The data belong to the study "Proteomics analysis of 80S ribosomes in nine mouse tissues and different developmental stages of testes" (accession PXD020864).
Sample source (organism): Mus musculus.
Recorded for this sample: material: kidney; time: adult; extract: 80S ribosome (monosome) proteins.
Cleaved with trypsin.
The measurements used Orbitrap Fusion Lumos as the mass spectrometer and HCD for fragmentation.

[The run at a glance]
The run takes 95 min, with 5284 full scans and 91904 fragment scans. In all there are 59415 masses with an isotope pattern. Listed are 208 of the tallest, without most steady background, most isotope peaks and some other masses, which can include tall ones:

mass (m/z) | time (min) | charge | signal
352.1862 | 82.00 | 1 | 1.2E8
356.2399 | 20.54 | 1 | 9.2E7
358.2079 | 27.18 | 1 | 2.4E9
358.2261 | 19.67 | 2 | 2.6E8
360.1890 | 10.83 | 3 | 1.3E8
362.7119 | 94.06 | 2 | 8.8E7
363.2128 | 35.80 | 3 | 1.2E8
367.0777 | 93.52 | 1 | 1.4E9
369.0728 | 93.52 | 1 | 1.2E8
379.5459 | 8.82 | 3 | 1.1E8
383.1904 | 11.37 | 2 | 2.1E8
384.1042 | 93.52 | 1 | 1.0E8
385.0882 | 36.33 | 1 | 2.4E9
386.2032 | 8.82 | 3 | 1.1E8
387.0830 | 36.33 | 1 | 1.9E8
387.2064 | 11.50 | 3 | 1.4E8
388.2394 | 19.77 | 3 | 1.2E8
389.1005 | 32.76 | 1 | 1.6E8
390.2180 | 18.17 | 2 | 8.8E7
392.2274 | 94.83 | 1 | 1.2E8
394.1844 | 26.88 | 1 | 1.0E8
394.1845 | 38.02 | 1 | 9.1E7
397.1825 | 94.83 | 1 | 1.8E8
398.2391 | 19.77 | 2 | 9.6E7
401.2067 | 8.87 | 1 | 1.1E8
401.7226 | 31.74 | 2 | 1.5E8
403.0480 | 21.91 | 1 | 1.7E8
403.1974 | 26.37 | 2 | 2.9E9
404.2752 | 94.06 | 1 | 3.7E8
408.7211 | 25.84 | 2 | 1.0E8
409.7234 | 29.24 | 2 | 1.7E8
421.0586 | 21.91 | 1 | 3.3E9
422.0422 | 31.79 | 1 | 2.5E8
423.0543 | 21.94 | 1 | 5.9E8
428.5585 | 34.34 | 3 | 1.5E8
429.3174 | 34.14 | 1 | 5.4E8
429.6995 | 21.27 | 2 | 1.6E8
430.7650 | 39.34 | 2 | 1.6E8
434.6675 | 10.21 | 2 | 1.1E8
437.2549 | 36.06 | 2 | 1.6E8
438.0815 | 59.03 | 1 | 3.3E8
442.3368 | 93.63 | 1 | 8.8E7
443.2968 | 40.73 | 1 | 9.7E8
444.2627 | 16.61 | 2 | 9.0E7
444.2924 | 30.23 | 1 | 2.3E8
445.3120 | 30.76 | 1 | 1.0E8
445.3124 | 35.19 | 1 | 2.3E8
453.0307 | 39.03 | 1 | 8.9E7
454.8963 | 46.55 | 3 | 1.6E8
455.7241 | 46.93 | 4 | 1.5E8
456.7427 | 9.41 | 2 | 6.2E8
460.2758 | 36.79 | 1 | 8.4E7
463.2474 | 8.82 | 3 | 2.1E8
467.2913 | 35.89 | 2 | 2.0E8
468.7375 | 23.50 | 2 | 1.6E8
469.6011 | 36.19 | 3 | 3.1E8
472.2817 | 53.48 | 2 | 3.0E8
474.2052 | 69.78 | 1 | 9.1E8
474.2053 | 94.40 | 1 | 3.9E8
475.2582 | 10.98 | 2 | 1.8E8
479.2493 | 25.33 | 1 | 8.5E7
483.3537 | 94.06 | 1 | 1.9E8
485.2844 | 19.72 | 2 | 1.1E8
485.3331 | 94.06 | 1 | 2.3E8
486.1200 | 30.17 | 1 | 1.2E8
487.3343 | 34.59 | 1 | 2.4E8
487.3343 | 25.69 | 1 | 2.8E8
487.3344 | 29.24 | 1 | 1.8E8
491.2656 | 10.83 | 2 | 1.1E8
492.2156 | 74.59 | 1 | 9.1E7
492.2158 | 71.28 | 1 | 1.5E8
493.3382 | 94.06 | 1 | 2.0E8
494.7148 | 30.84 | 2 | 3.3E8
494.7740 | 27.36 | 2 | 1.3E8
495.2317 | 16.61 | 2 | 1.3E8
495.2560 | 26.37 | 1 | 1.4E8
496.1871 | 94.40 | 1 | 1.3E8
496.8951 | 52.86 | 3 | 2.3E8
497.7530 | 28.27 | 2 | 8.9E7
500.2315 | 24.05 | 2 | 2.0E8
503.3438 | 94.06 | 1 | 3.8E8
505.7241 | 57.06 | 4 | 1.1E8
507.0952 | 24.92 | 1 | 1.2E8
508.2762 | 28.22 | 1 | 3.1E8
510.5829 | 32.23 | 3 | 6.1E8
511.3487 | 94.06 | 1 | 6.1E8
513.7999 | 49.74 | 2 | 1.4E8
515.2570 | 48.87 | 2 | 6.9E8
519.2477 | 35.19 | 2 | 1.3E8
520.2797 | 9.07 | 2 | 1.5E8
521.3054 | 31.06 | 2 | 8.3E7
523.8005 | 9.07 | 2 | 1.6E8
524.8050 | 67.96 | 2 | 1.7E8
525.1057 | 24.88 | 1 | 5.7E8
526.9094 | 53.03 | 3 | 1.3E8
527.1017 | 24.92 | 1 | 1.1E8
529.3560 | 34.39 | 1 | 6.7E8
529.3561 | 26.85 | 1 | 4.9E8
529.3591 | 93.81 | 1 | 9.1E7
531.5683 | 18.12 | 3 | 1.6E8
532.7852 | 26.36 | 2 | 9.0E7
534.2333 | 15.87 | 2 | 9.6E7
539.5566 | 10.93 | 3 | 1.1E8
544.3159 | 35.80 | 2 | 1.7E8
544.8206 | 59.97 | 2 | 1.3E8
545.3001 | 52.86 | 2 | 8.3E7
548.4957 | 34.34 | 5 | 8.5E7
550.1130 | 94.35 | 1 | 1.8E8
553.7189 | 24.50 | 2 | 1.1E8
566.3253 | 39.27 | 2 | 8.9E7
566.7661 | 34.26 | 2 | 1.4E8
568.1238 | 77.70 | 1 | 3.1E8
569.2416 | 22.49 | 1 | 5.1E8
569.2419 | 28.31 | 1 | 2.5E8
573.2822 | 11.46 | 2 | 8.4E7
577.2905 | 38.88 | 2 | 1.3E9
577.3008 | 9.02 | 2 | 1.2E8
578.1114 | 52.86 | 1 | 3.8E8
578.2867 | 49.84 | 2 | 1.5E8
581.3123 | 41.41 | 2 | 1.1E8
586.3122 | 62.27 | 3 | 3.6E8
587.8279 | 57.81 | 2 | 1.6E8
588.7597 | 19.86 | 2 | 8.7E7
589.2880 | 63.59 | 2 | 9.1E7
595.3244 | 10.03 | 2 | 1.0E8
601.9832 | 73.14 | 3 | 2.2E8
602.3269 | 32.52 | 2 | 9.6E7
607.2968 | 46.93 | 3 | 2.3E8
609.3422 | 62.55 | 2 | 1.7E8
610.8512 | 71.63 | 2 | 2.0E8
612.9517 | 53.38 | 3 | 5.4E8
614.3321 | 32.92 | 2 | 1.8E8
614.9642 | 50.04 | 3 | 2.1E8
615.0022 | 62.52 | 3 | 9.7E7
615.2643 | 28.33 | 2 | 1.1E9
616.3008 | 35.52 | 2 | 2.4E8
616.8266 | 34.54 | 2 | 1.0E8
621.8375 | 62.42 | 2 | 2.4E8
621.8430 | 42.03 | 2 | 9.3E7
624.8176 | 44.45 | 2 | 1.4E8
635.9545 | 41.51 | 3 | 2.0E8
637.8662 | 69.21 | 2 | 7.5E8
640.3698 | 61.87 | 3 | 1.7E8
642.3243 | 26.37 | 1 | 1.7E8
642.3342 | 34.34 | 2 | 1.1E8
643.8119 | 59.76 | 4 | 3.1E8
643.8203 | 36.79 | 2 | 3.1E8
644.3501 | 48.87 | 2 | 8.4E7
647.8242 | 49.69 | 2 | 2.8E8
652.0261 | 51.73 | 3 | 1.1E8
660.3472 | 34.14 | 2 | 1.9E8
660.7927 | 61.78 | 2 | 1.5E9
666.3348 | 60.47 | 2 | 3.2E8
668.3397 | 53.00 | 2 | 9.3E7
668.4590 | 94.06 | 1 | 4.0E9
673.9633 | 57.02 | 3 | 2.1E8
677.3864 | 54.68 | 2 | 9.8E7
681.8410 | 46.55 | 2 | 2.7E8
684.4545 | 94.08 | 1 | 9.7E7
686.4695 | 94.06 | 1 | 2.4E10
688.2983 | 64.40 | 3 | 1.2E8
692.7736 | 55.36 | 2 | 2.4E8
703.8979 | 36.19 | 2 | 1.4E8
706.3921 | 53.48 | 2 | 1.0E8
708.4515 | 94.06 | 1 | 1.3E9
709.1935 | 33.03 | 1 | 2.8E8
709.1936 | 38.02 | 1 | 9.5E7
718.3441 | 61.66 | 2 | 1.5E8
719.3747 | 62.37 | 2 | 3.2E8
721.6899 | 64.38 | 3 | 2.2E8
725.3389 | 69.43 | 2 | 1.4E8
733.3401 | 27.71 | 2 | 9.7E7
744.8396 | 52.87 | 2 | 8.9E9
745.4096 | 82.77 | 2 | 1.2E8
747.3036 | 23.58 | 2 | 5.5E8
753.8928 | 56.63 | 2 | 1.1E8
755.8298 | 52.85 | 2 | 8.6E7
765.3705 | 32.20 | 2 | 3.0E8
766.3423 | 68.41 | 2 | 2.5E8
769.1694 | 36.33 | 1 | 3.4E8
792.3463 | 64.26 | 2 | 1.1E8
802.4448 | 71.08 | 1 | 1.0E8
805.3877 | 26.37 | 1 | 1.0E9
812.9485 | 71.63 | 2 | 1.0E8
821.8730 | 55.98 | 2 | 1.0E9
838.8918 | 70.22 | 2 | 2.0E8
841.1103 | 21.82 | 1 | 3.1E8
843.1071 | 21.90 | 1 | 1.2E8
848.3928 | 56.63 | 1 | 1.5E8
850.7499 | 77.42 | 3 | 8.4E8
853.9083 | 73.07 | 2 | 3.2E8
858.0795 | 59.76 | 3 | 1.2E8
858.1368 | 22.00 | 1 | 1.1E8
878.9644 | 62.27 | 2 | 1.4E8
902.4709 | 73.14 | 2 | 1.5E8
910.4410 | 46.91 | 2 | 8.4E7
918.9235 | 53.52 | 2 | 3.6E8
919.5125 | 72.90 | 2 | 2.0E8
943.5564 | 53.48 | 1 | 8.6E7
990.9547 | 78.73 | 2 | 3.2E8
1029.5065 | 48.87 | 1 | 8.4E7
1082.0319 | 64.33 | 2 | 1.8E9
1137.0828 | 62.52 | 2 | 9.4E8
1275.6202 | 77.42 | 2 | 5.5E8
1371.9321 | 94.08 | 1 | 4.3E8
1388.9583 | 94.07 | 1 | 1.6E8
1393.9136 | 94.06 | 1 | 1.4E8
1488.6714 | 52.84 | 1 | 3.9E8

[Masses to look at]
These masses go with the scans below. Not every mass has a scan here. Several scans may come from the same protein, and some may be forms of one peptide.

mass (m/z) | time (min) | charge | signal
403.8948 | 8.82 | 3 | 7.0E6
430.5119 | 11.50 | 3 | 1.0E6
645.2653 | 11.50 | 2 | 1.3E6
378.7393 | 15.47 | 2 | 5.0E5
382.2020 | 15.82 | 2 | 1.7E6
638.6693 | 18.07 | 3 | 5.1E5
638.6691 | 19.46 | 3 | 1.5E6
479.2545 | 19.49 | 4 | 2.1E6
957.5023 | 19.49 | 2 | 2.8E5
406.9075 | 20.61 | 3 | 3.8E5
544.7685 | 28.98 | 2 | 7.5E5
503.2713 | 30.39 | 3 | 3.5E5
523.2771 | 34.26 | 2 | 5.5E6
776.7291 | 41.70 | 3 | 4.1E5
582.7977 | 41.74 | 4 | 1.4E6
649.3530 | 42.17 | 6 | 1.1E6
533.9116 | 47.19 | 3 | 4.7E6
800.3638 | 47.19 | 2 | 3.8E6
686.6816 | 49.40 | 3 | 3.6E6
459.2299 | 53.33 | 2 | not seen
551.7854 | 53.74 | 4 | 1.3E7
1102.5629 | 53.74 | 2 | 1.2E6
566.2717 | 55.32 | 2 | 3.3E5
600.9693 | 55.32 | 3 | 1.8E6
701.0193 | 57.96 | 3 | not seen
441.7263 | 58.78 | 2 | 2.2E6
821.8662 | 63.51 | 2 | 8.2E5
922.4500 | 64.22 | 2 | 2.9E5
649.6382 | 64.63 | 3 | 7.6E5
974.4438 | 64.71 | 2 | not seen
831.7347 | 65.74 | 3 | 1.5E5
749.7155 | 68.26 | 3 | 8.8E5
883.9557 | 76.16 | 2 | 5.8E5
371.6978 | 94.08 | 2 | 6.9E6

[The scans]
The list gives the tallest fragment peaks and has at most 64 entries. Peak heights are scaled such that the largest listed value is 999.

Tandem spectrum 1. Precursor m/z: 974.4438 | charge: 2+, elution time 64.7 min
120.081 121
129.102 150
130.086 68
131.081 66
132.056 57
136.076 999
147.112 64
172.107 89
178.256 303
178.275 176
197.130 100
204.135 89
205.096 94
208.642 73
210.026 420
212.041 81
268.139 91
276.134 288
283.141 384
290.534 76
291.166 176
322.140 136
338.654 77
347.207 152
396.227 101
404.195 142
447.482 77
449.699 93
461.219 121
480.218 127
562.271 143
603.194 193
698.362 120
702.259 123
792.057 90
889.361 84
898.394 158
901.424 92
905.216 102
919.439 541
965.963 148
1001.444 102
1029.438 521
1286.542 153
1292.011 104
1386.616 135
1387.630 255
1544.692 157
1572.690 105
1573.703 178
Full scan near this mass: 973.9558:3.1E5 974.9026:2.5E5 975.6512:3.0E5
Proposed sequence: FGAVWTGDN[Deamidated]TAEWDHLK (likely)
Matched peaks:
b3+ 276.134
y12+ 1387.630
y13+ 1573.703
y11+ 1286.542
y1-H2O+ 129.102
Imm-F 120.081
y5+ 698.362
b2+ 205.096
y1-NH3+ 130.086
y1+ 147.112

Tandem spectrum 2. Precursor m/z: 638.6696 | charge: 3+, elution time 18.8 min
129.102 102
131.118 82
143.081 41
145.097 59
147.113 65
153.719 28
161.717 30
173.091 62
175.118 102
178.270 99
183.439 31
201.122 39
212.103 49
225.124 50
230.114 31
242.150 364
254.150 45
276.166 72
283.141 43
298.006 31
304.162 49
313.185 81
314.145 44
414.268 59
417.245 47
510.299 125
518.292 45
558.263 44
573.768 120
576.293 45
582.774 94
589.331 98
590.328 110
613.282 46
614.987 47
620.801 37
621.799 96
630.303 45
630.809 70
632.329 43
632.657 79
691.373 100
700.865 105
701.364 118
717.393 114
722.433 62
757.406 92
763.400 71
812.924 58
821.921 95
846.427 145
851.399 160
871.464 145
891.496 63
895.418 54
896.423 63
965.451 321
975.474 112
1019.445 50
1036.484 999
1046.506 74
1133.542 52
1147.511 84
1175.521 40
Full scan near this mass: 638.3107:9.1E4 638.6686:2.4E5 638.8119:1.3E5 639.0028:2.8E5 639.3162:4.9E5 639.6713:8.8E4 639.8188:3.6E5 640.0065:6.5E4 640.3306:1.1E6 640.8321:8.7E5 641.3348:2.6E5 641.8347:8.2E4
Proposed sequence: ATVELHEDKKEGYPAVK (near certain)
Matched peaks:
y15++ 871.464
y9++ 510.299
y12++ M+1 701.364
y12++ 700.865
y1-H2O+ 129.102
y14++ 821.921
y13++ 757.406
y7+ 763.400
y1+ 147.113
y8+ 891.496
b2+ 173.091
a2+ 145.097
y4+ 414.268
y14-H2O++ 812.924
b8+ 895.418
b3-H2O+ 254.150
y11++ 632.329
Probably mixed in: AASAEEQATIER (2+, m/z 638.31): b2+ 143.081, y1+ 175.118, b3+ 230.114, y2+ 304.162, y3+ 417.245, y4+ 518.292, y5+ 589.331, y6+ 717.393, y8+ 975.474, y10+ 1133.542

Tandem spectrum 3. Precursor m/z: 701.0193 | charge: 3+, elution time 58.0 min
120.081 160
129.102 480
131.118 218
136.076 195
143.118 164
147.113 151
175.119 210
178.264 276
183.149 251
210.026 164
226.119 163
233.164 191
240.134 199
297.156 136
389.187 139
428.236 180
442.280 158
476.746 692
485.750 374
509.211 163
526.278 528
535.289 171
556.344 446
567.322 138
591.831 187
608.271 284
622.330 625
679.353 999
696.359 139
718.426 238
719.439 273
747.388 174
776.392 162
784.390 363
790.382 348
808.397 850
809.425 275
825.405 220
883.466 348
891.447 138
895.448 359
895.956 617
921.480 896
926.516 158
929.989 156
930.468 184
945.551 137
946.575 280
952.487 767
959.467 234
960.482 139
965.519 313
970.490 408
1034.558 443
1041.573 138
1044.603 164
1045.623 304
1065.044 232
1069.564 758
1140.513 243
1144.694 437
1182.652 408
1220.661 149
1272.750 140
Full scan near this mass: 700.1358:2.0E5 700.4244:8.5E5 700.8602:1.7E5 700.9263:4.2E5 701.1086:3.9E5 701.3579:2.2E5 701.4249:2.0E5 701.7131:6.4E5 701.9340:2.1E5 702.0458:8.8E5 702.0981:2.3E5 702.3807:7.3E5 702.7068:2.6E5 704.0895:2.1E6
Proposed sequence: [Carbamyl]-HNDVVPTMAQGVIEYKEK (toss-up)
Matched peaks:
y17-NH3++ 952.487
y16-NH3++ M+1 895.956
y1-H2O+ 129.102
y16-NH3++ 895.448
y8+ 965.519
b5+ 608.271
y6+ 809.425
Imm-Y 136.076
y13++ 747.388
b4+ 509.211
y1+ 147.113
y5+ 696.359
y4+ 567.322

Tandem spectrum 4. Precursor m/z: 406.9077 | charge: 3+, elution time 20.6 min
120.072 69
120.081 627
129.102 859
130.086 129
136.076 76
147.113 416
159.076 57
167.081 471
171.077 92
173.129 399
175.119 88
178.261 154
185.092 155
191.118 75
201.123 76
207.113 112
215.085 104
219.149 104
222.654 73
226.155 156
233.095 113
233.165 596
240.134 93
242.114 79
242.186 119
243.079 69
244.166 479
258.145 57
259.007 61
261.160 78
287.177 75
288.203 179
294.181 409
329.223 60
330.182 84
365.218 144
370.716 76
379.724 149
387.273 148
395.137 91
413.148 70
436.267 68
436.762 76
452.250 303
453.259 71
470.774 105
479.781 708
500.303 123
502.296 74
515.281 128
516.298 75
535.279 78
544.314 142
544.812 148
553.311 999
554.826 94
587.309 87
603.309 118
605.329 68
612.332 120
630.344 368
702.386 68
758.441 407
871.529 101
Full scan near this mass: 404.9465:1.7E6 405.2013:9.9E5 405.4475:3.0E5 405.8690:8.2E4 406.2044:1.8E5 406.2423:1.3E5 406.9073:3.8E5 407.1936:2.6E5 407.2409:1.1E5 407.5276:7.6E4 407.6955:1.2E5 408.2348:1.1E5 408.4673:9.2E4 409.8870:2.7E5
Proposed sequence: LFSLKEEKPK (near certain)
Matched peaks:
y9++ 553.311
y1-H2O+ 129.102
y8++ 479.781
Imm-F 120.081
a2+ 233.165
y2+ 244.166
y1+ 147.113
y6+ 758.441
internal SL-CO 173.129
y5+ 630.344
y2-H2O+ 226.155
y6++ 379.724
y9-H2O++ M+1 544.812
y9-H2O++ 544.314
y1-NH3+ 130.086
internal KEEK 515.281
y5-H2O+ 612.332
internal LK 242.186
y8-H2O++ 470.774
y7+ 871.529
internal KE-H2O 240.134
b3-H2O+ 330.182
b2+ 261.160
y6-H2O++ 370.716
internal SL 201.123
y7++ 436.267
internal KE 258.145

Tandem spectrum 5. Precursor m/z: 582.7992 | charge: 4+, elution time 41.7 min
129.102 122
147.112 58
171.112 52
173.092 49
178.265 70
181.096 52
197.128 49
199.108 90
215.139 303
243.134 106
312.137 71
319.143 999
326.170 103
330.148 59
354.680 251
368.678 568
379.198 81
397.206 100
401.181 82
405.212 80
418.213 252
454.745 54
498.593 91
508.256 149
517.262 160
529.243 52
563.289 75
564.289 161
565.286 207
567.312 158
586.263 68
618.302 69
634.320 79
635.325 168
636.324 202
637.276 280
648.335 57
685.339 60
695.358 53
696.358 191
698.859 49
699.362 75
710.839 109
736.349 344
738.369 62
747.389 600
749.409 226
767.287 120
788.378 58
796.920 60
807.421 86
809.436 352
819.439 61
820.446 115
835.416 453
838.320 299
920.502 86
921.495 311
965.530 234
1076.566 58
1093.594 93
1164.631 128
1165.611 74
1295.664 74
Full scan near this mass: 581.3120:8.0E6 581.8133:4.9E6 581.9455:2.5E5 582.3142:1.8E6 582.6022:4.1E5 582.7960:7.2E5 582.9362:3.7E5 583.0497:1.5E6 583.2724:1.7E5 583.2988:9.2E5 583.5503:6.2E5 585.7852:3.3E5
Proposed sequence: NRHNDVVPTMAQGVIEYKEK (near certain)
Matched peaks:
b5++ 319.143
y13++ 747.389
b6++ 368.678
b7+ 835.416
y6+ 809.436
b6+ 736.349
internal IE-CO 215.139
b5+ 637.276
b7++ 418.213
y8+ 965.530
y5+ 696.358
b9++ 517.262
y4+ 567.312
b9-H2O++ 508.256
y10+ 1164.631
y1-H2O+ 129.102
b13++ 710.839
internal IE 243.134
y9+ 1093.594
y13+++ 498.593
internal PT 199.108
a7+ 807.421
y12++ M+1 699.362
y11+ 1295.664
internal PTM-H2O 312.137
b11++ 618.302
internal PTMAQG 586.263
y14++ 796.920
internal PTM 330.148
y1+ 147.112
y9-NH3+ 1076.566
y11++ 648.335
internal PT-H2O 181.096
internal PT-CO 171.112
internal PTMAQ 529.243
internal VP 197.128
y12++ 698.859

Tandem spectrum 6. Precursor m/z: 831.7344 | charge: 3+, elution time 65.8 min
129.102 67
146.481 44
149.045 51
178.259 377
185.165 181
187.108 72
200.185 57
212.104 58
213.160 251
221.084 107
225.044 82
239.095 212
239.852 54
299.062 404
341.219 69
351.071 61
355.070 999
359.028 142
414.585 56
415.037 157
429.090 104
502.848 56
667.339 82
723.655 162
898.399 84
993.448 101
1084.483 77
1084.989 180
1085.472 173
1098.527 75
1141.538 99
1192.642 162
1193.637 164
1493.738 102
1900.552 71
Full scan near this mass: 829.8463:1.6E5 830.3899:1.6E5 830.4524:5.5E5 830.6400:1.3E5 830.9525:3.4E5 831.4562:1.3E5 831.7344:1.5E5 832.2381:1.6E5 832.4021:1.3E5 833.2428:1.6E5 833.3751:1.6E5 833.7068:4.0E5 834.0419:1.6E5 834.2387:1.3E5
Proposed sequence: LVLPMDDSEPALNSLDDTRHSPA (very likely)
Matched peaks:
b2+ 213.160
a2+ 185.165
y20++ M+1 1084.989
y14+ 1493.738
y8+ 898.399
y20++ 1084.483
y10+ 1098.527
y2+ 187.108

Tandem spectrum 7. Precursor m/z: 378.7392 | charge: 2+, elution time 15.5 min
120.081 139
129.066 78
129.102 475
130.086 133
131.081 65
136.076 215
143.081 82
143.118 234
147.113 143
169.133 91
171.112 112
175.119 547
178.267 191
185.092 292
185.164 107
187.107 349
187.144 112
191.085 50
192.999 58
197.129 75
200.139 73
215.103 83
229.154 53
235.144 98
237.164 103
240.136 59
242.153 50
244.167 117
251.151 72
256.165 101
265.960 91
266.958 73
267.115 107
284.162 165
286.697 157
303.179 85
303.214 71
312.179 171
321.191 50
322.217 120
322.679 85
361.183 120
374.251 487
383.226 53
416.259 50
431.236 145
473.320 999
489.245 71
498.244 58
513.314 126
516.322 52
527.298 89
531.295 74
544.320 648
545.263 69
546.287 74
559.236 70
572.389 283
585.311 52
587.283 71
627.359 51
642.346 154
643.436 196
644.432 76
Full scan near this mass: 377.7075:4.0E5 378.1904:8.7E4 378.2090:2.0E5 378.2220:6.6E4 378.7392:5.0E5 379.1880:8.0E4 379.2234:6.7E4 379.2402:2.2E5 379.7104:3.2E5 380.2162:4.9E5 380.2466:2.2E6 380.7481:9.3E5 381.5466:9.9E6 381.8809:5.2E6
Proposed sequence: [Acetyl]-AAVVAKR (near certain)
Matched peaks:
y4+ 473.320
y1+ 175.119
y3+ 374.251
b2+ 185.092
y5+ 572.389
b3+ 284.162
y5++ 286.697
y6++ 322.217
y4++ 237.164
a3+ 256.165
y2+ 303.214
b4+ 383.226

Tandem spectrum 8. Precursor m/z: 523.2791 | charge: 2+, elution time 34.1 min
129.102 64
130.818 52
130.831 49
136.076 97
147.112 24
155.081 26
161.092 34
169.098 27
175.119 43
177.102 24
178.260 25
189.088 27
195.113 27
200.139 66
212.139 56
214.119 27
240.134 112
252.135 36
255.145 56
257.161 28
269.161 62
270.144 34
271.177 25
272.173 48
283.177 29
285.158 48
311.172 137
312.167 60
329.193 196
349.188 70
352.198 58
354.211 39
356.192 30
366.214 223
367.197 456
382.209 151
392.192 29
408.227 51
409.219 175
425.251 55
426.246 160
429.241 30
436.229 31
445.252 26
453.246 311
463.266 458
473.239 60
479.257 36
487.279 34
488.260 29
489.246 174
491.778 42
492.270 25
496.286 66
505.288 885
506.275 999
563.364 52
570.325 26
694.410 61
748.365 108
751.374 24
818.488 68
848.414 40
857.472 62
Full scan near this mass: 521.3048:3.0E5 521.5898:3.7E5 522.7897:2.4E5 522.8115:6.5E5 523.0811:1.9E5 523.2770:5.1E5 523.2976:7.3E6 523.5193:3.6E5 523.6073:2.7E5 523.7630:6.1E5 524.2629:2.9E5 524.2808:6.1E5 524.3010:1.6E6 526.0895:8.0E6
Proposed sequence: TSYMFLRK (very likely)
Matched peaks:
Imm-Y 136.076
y1-H2O+ 129.102
y6+ 857.472
y5+ 694.410
y4+ 563.364
a2+ 161.092
y6++ 429.241
b2+ 189.088
y1+ 147.112

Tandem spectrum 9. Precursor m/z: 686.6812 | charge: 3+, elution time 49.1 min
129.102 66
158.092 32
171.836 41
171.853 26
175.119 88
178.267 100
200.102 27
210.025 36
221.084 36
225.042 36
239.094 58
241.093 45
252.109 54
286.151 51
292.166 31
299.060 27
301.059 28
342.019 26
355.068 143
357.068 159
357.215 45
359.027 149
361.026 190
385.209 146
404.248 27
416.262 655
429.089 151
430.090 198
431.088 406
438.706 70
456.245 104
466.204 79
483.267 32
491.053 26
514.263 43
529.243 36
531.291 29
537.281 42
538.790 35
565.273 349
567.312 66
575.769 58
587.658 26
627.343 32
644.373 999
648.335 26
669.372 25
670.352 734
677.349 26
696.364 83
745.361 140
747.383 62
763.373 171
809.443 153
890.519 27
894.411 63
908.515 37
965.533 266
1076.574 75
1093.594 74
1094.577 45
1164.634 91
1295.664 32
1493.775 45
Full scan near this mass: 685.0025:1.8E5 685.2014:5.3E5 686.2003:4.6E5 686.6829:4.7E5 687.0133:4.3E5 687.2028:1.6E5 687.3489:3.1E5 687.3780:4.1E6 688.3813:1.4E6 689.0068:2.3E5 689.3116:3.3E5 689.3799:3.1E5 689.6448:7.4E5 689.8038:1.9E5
Against scan 5, the neutral mass is about 270.15 Da lighter. The peaks in common include scan 5's y5+, y6+, y8+, y9+, y10+, y11+, y11++ and y13++. Shifted by that mass, divided by the ion's charge: scan 5's b6+ to 466.204 (b4+ here), b7+ to 565.273 (b5+ here), b13++ to 575.769 (b11++ here).
Proposed sequence: HNDVVPTMAQGVIEYKEK (near certain)
Matched peaks:
b5+ 565.273
y8+ 965.533
b7+ 763.373
y6+ 809.443
b7-H2O+ 745.361
y10+ 1164.634
y5+ 696.364
b4+ 466.204
y9-NH3+ 1076.574
y9+ 1093.594
b8-H2O++ 438.706
y4+ 567.312
y1-H2O+ 129.102
b8+ 894.411
y13++ 747.383
b11++ 575.769
b2+ 252.109
y13+ 1493.775
a5+ 537.281
y7+ 908.515
internal PTMAQ 529.243
y9-NH3++ 538.790
y11+ 1295.664
y8++ 483.267
y3+ 404.248
y11++ 648.335

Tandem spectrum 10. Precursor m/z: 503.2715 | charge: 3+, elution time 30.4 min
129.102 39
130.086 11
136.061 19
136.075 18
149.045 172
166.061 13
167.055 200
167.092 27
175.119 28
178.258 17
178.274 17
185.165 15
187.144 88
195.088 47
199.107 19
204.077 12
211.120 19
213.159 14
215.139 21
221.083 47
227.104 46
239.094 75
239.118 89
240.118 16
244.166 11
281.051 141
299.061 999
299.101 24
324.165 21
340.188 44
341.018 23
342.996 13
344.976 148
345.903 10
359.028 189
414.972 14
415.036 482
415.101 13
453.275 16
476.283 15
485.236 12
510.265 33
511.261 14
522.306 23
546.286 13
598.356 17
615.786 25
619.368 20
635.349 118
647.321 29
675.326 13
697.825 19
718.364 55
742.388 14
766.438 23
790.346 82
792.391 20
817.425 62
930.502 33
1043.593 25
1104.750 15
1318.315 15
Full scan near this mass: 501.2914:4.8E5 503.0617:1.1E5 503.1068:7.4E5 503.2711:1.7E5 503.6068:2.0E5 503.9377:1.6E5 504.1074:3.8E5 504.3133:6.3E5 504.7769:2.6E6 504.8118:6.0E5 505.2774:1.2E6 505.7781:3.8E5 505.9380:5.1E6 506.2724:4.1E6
Proposed sequence: THPELLVAHAYTR (very likely)
Matched peaks:
y11++ 635.349
b2+ 239.118
y7+ 817.425
y6+ 718.364
y4+ 510.265
y8+ 930.502
y5+ 647.321
y1+ 175.119
y9+ 1043.593
y9++ 522.306
y5++ 324.165
a2+ 211.120
Imm-Y 136.075

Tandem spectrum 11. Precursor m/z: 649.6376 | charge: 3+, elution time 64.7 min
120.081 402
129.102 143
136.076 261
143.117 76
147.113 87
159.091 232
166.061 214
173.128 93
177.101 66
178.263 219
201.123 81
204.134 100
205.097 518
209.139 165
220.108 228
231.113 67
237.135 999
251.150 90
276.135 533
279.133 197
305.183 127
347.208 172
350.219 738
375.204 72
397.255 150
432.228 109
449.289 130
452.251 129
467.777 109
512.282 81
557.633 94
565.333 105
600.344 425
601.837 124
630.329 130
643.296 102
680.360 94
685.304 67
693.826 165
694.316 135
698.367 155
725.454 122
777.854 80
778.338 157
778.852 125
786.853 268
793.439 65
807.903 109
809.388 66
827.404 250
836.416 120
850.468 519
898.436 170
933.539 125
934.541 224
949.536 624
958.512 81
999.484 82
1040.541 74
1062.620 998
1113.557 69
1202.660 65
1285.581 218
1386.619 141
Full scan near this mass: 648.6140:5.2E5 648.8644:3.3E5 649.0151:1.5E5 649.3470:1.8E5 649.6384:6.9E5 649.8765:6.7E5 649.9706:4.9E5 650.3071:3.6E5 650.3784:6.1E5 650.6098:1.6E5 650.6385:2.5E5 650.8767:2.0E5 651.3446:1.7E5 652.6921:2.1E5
Proposed sequence: FGAVWTGDNTAEWDHLK (near certain)
Matched peaks:
b3+ 276.135
b2+ 205.097
Imm-F 120.081
y13++ 786.853
y6+ 827.404
Imm-W 159.091
y11+ 1285.581
a4+ 347.208
y7+ 898.436
y12++ 693.826
y13-NH3++ 778.338
y5+ 698.367
y3+ 397.255
y1-H2O+ 129.102
y12+ 1386.619
y11++ 643.296
y5-H2O+ 680.360
y1+ 147.113
y8+ 999.484
y4+ 512.282
y13-H2O++ 777.854
b4+ 375.204
y12-NH3++ 685.304
y6-H2O+ 809.388
a2+ 177.101
Probably mixed in: VHLVGIDIFTGK (2+, m/z 649.88): y2+ 204.134, b2+ 237.135, y3+ 305.183, b3+ 350.219, b4+ 449.289, y4+ 452.251, y5+ 565.333, y7+ 793.439, y8+ 850.468, y9+ 949.536, y10+ 1062.620

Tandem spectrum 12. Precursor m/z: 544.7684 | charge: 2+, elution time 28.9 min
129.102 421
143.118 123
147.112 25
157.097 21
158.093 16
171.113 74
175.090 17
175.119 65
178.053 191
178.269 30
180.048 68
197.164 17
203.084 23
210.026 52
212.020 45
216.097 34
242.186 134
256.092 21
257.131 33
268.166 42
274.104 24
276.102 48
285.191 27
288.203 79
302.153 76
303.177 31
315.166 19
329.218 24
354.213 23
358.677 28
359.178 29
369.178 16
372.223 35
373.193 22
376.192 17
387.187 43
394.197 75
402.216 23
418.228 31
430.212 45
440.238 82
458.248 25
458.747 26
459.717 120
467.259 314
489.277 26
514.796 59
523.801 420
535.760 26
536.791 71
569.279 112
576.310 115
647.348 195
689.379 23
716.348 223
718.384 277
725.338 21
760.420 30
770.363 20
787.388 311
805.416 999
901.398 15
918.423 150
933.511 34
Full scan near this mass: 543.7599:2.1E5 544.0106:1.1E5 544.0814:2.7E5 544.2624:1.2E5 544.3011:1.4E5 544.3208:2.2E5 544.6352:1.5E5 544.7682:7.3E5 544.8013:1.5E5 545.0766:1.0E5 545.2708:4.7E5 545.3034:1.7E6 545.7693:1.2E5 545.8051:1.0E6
Proposed sequence: GLMAFEHQR (near certain)
Matched peaks:
y6+ 787.388
y5+ 716.348
y7+ 918.423
a2+ 143.118
y7++ 459.717
y4+ 569.279
y3+ 440.238
b3+ 302.153
y6++ 394.197
b2+ 171.113
y1+ 175.119
y2+ 303.177
y5++ 358.677
precursor-H2O++ 535.760
b4+ 373.193
y6-NH3+ 770.363
y1-NH3+ 158.093
y7-NH3+ 901.398

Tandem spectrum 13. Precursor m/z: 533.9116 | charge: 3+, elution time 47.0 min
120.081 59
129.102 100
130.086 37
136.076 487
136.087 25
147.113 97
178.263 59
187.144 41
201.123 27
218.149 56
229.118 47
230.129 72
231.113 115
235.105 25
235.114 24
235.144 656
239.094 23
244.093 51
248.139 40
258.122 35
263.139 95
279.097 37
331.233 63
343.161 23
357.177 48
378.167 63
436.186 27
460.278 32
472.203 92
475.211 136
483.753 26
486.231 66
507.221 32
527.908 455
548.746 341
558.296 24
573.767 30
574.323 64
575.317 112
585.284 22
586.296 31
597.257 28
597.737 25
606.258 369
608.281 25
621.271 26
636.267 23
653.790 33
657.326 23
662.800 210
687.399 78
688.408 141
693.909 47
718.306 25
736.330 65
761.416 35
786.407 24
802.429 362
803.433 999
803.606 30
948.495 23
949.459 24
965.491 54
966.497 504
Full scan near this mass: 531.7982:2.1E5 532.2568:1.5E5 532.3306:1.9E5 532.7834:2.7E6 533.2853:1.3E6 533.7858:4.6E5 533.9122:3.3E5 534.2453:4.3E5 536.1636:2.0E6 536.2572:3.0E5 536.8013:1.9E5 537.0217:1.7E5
Proposed sequence: QFLDFGRDNAC[Carbamidomethyl]EK (near certain)
Matched peaks:
precursor-H2O+++ 527.908
y10++ 606.258
y9++ 548.746
y8++ 475.211
y1-H2O+ 129.102
y1+ 147.113
b4-H2O+ 486.231
y12++ 736.330
Imm-F 120.081
a2+ 248.139
y1-NH3+ 130.086
b2-H2O+ 258.122
b11-H2O++ 653.790
y4+ 507.221
b10-H2O++ 573.767
y10-H2O++ 597.257
y3+ 436.186
y5+ 621.271
b12-H2O++ 718.306
Probably mixed in: VYDLNEIAK (2+, m/z 532.78): y2+ 218.149, b2+ 263.139, y3+ 331.233, b3+ 378.167, y4+ 460.278, y5+ 574.323, y6+ 687.399, y7+ 802.429, y8+ 965.491

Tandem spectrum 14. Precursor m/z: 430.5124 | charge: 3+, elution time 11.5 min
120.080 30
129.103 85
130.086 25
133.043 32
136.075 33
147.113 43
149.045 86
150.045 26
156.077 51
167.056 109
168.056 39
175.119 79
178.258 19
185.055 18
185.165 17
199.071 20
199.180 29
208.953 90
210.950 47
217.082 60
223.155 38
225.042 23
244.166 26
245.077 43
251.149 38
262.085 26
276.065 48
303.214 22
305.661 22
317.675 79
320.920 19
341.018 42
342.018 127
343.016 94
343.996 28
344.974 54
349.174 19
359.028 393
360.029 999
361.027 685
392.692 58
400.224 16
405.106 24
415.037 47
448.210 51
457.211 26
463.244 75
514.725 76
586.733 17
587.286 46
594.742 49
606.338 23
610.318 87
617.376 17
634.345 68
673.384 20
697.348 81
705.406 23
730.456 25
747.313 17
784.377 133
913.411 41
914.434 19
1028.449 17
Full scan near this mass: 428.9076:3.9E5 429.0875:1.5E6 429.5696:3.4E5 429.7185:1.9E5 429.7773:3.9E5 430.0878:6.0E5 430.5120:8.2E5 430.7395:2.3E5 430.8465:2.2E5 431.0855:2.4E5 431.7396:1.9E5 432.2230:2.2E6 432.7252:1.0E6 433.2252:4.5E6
Proposed sequence: TC[Carbamidomethyl]DESSFC[Carbamidomethyl]KR (near certain)
Matched peaks:
y6+ 784.377
y4+ 610.318
y5+ 697.348
y1+ 175.119
y8++ 514.725
y3+ 463.244
y6++ 392.692
y7-H2O++ 448.210
y9++ 594.742
y7+ 913.411
Imm-C(cam) 133.043
Imm-F 120.080
y7++ 457.211
b2+ 262.085
y2+ 303.214
y4++ 305.661
y5++ 349.174
y8+ 1028.449

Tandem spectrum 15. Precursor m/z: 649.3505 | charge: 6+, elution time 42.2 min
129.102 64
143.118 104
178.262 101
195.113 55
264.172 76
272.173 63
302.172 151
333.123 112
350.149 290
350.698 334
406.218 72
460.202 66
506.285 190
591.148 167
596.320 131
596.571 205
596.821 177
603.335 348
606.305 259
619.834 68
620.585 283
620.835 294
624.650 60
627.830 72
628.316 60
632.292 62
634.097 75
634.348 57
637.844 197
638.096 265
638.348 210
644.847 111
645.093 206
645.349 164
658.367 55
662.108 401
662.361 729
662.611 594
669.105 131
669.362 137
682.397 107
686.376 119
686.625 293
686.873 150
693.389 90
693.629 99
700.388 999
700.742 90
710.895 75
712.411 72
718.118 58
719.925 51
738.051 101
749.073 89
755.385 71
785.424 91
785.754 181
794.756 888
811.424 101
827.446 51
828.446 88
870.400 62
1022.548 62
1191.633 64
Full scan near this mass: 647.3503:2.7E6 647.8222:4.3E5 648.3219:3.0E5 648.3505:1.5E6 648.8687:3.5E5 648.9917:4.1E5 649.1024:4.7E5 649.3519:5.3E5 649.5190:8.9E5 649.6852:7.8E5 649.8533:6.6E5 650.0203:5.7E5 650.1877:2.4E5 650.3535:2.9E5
Proposed sequence: GLLVDRPSETKAEEQGAPRPLHPPPPPPVQPPPHPR (very likely)
Matched peaks:
y6+ 700.388
b22+++ 794.756
y5+ 603.335
y6++ 350.698
y4+ 506.285
y5++ 302.172
a2+ 143.118
y7-NH3+ 811.424
b21+++ 749.073
y7+ 828.446
y7-NH3++ 406.218
b22++ 1191.633
y2+ 272.173
b12++ 634.348
y12++ 658.367

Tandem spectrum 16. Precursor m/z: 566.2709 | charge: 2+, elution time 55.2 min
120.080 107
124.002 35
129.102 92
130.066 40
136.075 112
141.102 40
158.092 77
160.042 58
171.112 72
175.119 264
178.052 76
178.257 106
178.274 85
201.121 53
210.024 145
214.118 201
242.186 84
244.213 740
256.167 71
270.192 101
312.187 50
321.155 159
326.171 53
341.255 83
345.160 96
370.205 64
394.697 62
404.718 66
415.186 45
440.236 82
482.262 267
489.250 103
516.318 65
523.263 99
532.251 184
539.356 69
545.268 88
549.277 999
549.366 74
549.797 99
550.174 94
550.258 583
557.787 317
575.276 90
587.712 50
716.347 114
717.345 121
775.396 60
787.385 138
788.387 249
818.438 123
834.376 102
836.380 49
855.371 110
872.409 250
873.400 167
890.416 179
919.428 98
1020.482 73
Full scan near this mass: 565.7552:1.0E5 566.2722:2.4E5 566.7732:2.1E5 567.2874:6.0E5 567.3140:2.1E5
Proposed sequence: [Carbamyl]-GLMAFEHQR (long shot)
Matched peaks:
y1+ 175.119
b2+ 214.118
y6+ 787.385
y5+ 716.347
Imm-F 120.080
b3+ 345.160
y3+ 440.236
y1-NH3+ 158.092
b7++ 415.186

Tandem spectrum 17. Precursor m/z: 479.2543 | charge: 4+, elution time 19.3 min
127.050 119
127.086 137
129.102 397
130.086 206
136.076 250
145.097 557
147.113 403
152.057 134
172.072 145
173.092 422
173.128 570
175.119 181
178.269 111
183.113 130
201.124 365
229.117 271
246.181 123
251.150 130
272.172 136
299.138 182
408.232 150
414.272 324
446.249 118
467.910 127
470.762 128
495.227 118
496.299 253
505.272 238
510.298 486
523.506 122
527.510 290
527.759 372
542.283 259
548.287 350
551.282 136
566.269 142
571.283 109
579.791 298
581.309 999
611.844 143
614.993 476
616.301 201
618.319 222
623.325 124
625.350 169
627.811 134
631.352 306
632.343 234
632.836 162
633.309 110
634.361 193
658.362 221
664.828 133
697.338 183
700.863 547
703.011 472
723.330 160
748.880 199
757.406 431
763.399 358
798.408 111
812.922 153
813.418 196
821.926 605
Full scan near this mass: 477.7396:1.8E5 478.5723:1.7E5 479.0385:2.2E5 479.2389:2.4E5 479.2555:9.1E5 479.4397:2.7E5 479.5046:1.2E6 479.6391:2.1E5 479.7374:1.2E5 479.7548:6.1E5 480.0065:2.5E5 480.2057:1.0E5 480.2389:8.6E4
The same neutral mass as scan 2, in a different charge state. Recurring here: that scan's b2+, y1+, y4+, y7+, y9++, y12++, y13++ and y14++.
Proposed sequence: ATVELHEDKKEGYPAVK (near certain)
Matched peaks:
y15+++ 581.309
y14++ 821.926
internal TV-CO 173.128
a2+ 145.097
y12++ 700.863
y9++ 510.298
y16+++ 614.993
y13++ 757.406
b2+ 173.092
y1+ 147.113
y1-H2O+ 129.102
internal TV 201.124
y7+ 763.399
y14+++ 548.287
y4+ 414.272
internal VE 229.117
Imm-Y 136.076
y13+++ 505.272
y1-NH3+ 130.086
y14-NH3++ 813.418
y6+ 634.361
y14-H2O++ 812.922
internal LH 251.150
internal TV-H2O 183.113
y11-H2O++ 623.325
y2+ 246.181
y8++ 446.249

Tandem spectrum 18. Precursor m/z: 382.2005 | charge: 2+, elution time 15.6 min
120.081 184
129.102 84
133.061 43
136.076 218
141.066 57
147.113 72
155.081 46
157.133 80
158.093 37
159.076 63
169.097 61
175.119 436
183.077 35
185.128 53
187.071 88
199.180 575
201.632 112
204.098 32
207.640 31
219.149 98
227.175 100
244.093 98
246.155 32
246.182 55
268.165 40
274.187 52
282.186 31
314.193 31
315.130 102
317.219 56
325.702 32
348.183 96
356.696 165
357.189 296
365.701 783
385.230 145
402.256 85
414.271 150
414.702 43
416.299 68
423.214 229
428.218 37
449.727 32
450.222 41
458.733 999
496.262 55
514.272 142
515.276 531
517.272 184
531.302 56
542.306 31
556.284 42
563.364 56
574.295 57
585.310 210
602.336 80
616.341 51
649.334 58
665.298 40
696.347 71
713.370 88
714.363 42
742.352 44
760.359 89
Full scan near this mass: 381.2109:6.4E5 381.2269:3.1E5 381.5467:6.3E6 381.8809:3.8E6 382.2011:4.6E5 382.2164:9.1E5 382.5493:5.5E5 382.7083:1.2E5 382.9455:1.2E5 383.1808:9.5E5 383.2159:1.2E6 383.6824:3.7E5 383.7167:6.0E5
Against scan 17, this peptide measures about 1150.60 Da lighter. Recurring here: scan 17's y1+, y2+ and y4+.
Proposed sequence: EGYPAVK (very likely)
Matched peaks:
Imm-Y 136.076
y4+ 414.271
b2+ 187.071
y1-H2O+ 129.102
y1+ 147.113
a2+ 159.076
y3+ 317.219
y2+ 246.182
y4++ 207.640

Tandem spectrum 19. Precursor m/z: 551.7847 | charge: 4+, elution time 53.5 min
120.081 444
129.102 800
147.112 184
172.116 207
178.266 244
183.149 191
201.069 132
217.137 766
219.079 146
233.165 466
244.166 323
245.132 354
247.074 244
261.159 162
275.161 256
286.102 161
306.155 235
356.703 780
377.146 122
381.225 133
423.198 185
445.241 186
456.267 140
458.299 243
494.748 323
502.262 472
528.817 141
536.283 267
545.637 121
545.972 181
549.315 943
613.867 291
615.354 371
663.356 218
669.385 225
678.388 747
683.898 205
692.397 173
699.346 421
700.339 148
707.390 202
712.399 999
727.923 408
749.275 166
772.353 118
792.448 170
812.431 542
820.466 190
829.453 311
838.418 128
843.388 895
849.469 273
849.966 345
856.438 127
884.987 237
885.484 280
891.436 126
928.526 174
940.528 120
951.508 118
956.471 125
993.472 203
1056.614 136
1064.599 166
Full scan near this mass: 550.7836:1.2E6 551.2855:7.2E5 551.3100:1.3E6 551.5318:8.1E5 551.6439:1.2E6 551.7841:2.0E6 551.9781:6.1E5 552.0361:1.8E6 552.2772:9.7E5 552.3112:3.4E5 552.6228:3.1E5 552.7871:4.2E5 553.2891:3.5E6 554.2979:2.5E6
Proposed sequence: MLINQHTLLFGGDTNPAHPK (near certain)
Matched peaks:
y5+ 549.315
y1-H2O+ 129.102
a2+ 217.137
Imm-F 120.081
b2+ 245.132
y2+ 244.166
y5++ 275.161
internal PAH 306.155
y6+ 663.356
y10+ 993.472
y1+ 147.112
b9+ 1064.599
y3+ 381.225
b7+ 838.418
internal FGGD 377.146
b8+ 951.508
Probably mixed in: MDSTANEVEAVKVHSFPTLK (4+, m/z 551.53): b2+ 247.074, y4+ 458.299, y6+ 692.397, b7+ 749.275, y7+ 829.453, y8+ 928.526, y9+ 1056.614

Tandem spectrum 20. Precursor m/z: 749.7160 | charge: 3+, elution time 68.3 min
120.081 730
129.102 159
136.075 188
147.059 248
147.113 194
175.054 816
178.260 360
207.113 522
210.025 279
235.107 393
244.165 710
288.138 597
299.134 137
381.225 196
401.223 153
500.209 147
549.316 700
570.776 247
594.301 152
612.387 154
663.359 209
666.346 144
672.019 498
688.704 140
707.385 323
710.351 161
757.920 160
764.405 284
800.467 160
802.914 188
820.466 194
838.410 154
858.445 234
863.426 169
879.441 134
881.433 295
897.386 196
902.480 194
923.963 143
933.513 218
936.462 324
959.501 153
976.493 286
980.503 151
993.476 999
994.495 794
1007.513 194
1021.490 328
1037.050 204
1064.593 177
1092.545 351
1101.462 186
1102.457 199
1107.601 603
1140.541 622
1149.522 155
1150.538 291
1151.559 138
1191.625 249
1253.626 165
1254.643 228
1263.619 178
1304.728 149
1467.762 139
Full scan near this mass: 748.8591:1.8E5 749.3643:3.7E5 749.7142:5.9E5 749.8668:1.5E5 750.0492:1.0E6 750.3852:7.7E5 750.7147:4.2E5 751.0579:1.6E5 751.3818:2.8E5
Compared with scan 19, the neutral mass is about 43.02 Da heavier. The peaks in common include that scan's y1+, y2+, y3+, y5+, y6+ and y10+. Shifted by that mass: that scan's b7+ to 881.433, b9+ to 1107.601.
Proposed sequence: [Carbamyl]-MLINQHTLLFGGDTNPAHPK (very likely)
Matched peaks:
y10+ 993.476
b1+ 175.054
Imm-F 120.081
y2+ 244.165
y5+ 549.316
y11+ 1140.541
b9+ 1107.601
b2+ 288.138
y9+ 936.462
b7+ 881.433
b8-H2O+ 976.493
y7+ 764.405
a1+ 147.059
y11++ 570.776
y6+ 663.359
y19++ 1037.050
y3+ 381.225
y1+ 147.113
y15++ 802.914
b7-H2O+ 863.426
y12+ 1253.626
y1-H2O+ 129.102
b3+ 401.223
y18++ 980.503
y17++ 923.963
y14+ 1467.762
y8+ 879.441

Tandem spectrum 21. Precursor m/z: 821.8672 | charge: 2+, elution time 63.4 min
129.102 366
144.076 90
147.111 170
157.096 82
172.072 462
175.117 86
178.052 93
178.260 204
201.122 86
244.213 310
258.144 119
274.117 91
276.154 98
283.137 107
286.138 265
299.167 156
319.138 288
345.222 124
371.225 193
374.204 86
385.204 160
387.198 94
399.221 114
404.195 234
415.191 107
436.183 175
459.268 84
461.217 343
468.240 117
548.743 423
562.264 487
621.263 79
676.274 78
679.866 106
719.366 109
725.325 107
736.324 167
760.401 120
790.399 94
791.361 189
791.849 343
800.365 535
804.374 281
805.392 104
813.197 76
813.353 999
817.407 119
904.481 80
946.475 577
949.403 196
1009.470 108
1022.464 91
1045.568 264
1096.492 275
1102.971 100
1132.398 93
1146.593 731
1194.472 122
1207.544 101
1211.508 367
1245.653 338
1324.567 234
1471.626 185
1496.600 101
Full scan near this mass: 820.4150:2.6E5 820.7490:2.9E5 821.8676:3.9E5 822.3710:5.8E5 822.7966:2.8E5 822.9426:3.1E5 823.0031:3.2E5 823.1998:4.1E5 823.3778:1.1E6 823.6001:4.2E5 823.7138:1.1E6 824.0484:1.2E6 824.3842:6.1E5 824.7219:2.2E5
Against scan 13, the neutral mass is about 43.01 Da heavier. Shared peaks include that scan's y1+, y3+, y5+, y9++ and y12++.
Proposed sequence: [Carbamyl]-QFLDFGRDNAC[Carbamidomethyl]EK (very likely)
Matched peaks:
precursor-NH3++ 813.353
b1+ 172.072
y9++ 548.743
y10+ 1211.508
y1-H2O+ 129.102
b2+ 319.138
y9+ 1096.492
y8+ 949.403
y3+ 436.183
y1+ 147.111
y12++ 736.324
y10-NH3+ 1194.472
y2-H2O+ 258.144
b3-NH3+ 415.191
b10+ 1207.544
b12+ 1496.600
y2+ 276.154
b8+ 1022.464
a1+ 144.076
y5+ 621.263

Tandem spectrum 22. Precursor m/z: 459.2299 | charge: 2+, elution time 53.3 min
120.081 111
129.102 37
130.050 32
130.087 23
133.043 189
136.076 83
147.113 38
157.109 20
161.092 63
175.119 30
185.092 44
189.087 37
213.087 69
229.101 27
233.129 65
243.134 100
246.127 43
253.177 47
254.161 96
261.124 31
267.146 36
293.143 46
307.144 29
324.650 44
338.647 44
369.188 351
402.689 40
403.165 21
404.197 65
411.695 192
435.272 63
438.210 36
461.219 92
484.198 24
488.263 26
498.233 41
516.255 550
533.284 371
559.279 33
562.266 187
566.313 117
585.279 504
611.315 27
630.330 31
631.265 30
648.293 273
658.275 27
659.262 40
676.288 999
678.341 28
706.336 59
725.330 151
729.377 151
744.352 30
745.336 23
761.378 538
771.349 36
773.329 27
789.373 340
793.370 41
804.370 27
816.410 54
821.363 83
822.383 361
Against scan 8, this peptide measures about 128.10 Da lighter. Recurring here: that scan's b2+. Shifted by that mass: that scan's y4+ to 435.272 (y3+ here), y5+ to 566.313 (y4+ here), y6+ to 729.377 (y5+ here).
Proposed sequence: TSYMFLR (very likely)
Matched peaks:
y5+ 729.377
b6-H2O+ 725.330
y4+ 566.313
Imm-F 120.081
Imm-Y 136.076
a2+ 161.092
y3+ 435.272
y6+ 816.410
b2+ 189.087
y1+ 175.119
y1-H2O+ 157.109

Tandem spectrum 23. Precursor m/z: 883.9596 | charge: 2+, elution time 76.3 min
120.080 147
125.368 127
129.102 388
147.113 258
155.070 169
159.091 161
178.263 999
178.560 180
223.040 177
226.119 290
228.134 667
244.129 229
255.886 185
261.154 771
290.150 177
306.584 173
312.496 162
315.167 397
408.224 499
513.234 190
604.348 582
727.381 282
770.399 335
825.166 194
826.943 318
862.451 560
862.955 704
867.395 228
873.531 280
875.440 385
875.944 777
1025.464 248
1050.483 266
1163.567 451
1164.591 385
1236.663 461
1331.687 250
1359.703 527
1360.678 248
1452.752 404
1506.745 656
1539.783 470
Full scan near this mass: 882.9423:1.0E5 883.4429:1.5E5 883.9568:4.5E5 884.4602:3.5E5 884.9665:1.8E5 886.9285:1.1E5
Proposed sequence: [Carbamyl]-ALSSESFERLPVFNK (very likely)
Matched peaks:
precursor-NH3++ M+1 875.944
y2+ 261.154
b2+ 228.134
b13+ 1506.745
y5+ 604.348
b12+ 1359.703
y3+ 408.224
y13+ 1539.783
y10+ 1236.663
b10+ 1163.567
y12+ 1452.752
b3+ 315.167
y1-H2O+ 129.102
precursor-NH3++ 875.440
y13++ 770.399
y14++ 826.943
y7+ 873.531
b9+ 1050.483
y1+ 147.113
y2-NH3+ 244.129
b5-H2O+ 513.234
Imm-F 120.080

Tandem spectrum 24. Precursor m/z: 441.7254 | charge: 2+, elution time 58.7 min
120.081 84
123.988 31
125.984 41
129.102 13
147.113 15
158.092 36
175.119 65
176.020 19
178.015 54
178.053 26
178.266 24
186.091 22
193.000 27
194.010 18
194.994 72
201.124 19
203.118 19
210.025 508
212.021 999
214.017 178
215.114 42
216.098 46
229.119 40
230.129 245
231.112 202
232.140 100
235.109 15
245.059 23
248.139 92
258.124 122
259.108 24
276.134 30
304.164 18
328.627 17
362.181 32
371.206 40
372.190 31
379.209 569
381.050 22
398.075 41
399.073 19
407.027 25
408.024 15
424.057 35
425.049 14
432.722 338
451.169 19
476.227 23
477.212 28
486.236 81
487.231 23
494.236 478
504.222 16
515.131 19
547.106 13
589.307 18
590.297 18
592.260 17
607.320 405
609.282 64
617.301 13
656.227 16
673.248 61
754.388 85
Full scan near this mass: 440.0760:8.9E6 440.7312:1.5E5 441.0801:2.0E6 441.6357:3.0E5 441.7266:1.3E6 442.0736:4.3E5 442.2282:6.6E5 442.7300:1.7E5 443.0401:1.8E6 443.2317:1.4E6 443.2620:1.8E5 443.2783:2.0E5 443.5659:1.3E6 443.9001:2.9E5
Proposed sequence: QFLDFGR (near certain)
Matched peaks:
y3+ 379.209
y4+ 494.236
y5+ 607.320
precursor-H2O++ 432.722
b2-H2O+ 258.124
y2+ 232.140
a2+ 248.139
y6+ 754.388
Imm-F 120.081
b4-H2O+ 486.236
y1+ 175.119
y2-NH3+ 215.114
internal LD 229.119
b3-H2O+ 371.206
y1-NH3+ 158.092
y3-NH3+ 362.181
b3-NH3+ 372.190
b2+ 276.134
y4-NH3+ 477.212
b2-NH3+ 259.108
y4-H2O+ 476.227
internal LD-CO 201.124
y5-H2O+ 589.307
y5-NH3+ 590.297
y5++ 304.164

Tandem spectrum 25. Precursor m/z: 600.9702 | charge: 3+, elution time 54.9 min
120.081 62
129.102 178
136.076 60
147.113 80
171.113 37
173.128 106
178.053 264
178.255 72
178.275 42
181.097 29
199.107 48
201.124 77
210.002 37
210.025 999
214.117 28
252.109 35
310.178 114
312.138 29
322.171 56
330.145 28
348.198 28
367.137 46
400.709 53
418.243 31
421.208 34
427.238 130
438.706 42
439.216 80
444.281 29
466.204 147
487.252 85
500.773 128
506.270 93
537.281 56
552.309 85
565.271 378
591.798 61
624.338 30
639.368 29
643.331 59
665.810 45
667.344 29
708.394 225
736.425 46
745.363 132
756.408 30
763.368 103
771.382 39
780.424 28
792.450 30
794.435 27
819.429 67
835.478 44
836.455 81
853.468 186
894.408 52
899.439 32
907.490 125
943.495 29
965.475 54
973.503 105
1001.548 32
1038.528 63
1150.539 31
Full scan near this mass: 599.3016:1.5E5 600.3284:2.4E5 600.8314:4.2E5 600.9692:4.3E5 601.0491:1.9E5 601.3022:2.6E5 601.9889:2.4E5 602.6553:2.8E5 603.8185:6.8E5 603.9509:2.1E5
Proposed sequence: HNDVVPTMAQGVLEYK (toss-up); else HNDVVPTMAQGVIEYK (toss-up)
Matched peaks (best match):
b5+ 565.271
y6+ 708.394
y1-H2O+ 129.102
b4+ 466.204
b7-H2O+ 745.363
y8+ 907.490
y2+ 310.178
b7+ 763.368
y4+ 552.309
y7+ 836.455
y3+ 439.216
y1+ 147.113
y7-NH3+ 819.429
y9+ 1038.528
Imm-Y 136.076
a5+ 537.281
b8+ 894.408
b3+ 367.137
b8-H2O++ 438.706
b2+ 252.109
y3-H2O+ 421.208
b11+ 1150.539

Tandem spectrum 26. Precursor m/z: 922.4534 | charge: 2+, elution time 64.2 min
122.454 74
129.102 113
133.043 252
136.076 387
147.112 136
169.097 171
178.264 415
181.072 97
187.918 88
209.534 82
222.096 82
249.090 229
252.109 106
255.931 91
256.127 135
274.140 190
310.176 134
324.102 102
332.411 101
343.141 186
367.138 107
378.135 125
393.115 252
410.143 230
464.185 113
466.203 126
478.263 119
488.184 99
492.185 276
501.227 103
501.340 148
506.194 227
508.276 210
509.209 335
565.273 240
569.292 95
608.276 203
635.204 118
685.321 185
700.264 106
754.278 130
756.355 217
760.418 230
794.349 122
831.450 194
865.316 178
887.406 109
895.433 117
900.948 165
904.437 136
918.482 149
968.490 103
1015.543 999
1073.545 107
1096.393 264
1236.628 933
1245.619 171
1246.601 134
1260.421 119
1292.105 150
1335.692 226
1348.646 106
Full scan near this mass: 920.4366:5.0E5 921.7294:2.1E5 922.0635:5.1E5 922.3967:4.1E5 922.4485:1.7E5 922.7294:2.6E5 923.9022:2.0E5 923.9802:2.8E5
Proposed sequence: [Carbamyl]-HNDVVPTMAQGVIEYK (long shot); else [Carbamyl]-HNDVVPTMAQGVLEYK (long shot)
Matched peaks (best match):
y11+ 1236.628
Imm-Y 136.076
b4+ 509.209
b4-NH3+ 492.185
b3-NH3+ 393.115
b3+ 410.143
y12+ 1335.692
b5+ 608.276
y1+ 147.112
y2+ 310.176
y1-H2O+ 129.102
b1+ 181.072

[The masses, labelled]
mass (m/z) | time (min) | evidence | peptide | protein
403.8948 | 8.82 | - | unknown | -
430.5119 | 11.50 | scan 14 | TC[Carbamidomethyl]DESSFC[Carbamidomethyl]KR | Ganab
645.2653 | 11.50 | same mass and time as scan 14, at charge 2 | TC[Carbamidomethyl]DESSFC[Carbamidomethyl]KR | Ganab
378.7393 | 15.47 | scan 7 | [Acetyl]-AAVVAKR | Emc6
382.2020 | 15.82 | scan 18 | EGYPAVK | Pdk3
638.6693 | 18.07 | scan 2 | ATVELHEDKKEGYPAVK | Pdk3
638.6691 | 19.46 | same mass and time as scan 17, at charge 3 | ATVELHEDKKEGYPAVK | Pdk3
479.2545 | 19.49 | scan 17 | ATVELHEDKKEGYPAVK | Pdk3
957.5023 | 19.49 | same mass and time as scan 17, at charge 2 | ATVELHEDKKEGYPAVK | Pdk3
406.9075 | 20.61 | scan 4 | LFSLKEEKPK | Arl6ip1
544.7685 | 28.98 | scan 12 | GLMAFEHQR | Ganab
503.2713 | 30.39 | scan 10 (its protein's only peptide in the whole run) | THPELLVAHAYTR | Hmox1 (rests on one peptide)
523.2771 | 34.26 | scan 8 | TSYMFLRK | Pdk3
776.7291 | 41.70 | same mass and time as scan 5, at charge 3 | NRHNDVVPTMAQGVIEYKEK | Pdk3
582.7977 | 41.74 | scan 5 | NRHNDVVPTMAQGVIEYKEK | Pdk3
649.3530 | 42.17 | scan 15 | GLLVDRPSETKAEEQGAPRPLHPPPPPPVQPPPHPR | Acin1
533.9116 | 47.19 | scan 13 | QFLDFGRDNAC[Carbamidomethyl]EK | Pdk3
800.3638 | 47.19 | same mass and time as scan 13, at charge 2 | QFLDFGRDNAC[Carbamidomethyl]EK | Pdk3
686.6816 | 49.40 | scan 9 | HNDVVPTMAQGVIEYKEK | Pdk3
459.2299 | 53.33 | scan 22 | TSYMFLR | Pdk3
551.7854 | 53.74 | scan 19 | MLINQHTLLFGGDTNPAHPK | Pdk3
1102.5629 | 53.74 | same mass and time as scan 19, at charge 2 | MLINQHTLLFGGDTNPAHPK | Pdk3
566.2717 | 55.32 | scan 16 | [Carbamyl]-GLMAFEHQR (only a guess) | Ganab, if the peptide is right
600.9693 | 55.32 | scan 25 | HNDVVPTMAQGVLEYK (I or L uncertain) | Pdk3 (or a close relative)
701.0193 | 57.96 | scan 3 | [Carbamyl]-HNDVVPTMAQGVIEYKEK (only a guess) | Pdk3, if the peptide is right
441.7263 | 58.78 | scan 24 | QFLDFGR | Pdk3
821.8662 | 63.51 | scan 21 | [Carbamyl]-QFLDFGRDNAC[Carbamidomethyl]EK | Pdk3
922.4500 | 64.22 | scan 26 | [Carbamyl]-HNDVVPTMAQGVIEYK (only a guess) | Pdk3 (or a close relative), if the peptide is right
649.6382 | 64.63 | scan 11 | FGAVWTGDNTAEWDHLK | Ganab
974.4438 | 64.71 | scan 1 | FGAVWTGDN[Deamidated]TAEWDHLK (uncertain) | Ganab, if the peptide is right
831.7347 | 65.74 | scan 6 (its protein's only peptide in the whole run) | LVLPMDDSEPALNSLDDTRHSPA | Slc9a6 (rests on one peptide)
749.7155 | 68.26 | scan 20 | [Carbamyl]-MLINQHTLLFGGDTNPAHPK | Pdk3
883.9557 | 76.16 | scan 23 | [Carbamyl]-ALSSESFERLPVFNK | Pdk3
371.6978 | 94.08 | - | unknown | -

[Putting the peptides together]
- Scans 2, 5, 8, 9, 13, 17, 18, 19, 20, 21, 22, 23, 24 and 25: 11 peptides of [Pyruvate dehydrogenase (acetyl-transferring)] kinase isozyme 3, mitochondrial (Pdk3, Q922H2). These scans cover residues 31-51, 117-136, 163-182, 255-271 and 360-374 of its 415 residues. 1 of the peptides could also come from a close relative. Scans 3 and 26 may belong here too.
- Scans 11, 12 and 14: 3 peptides of Neutral alpha-glucosidase AB (Ganab, Q8BHN3). These scans cover residues 40-49, 174-182 and 611-627 of its 944 residues. Scans 1 and 16 may belong here too.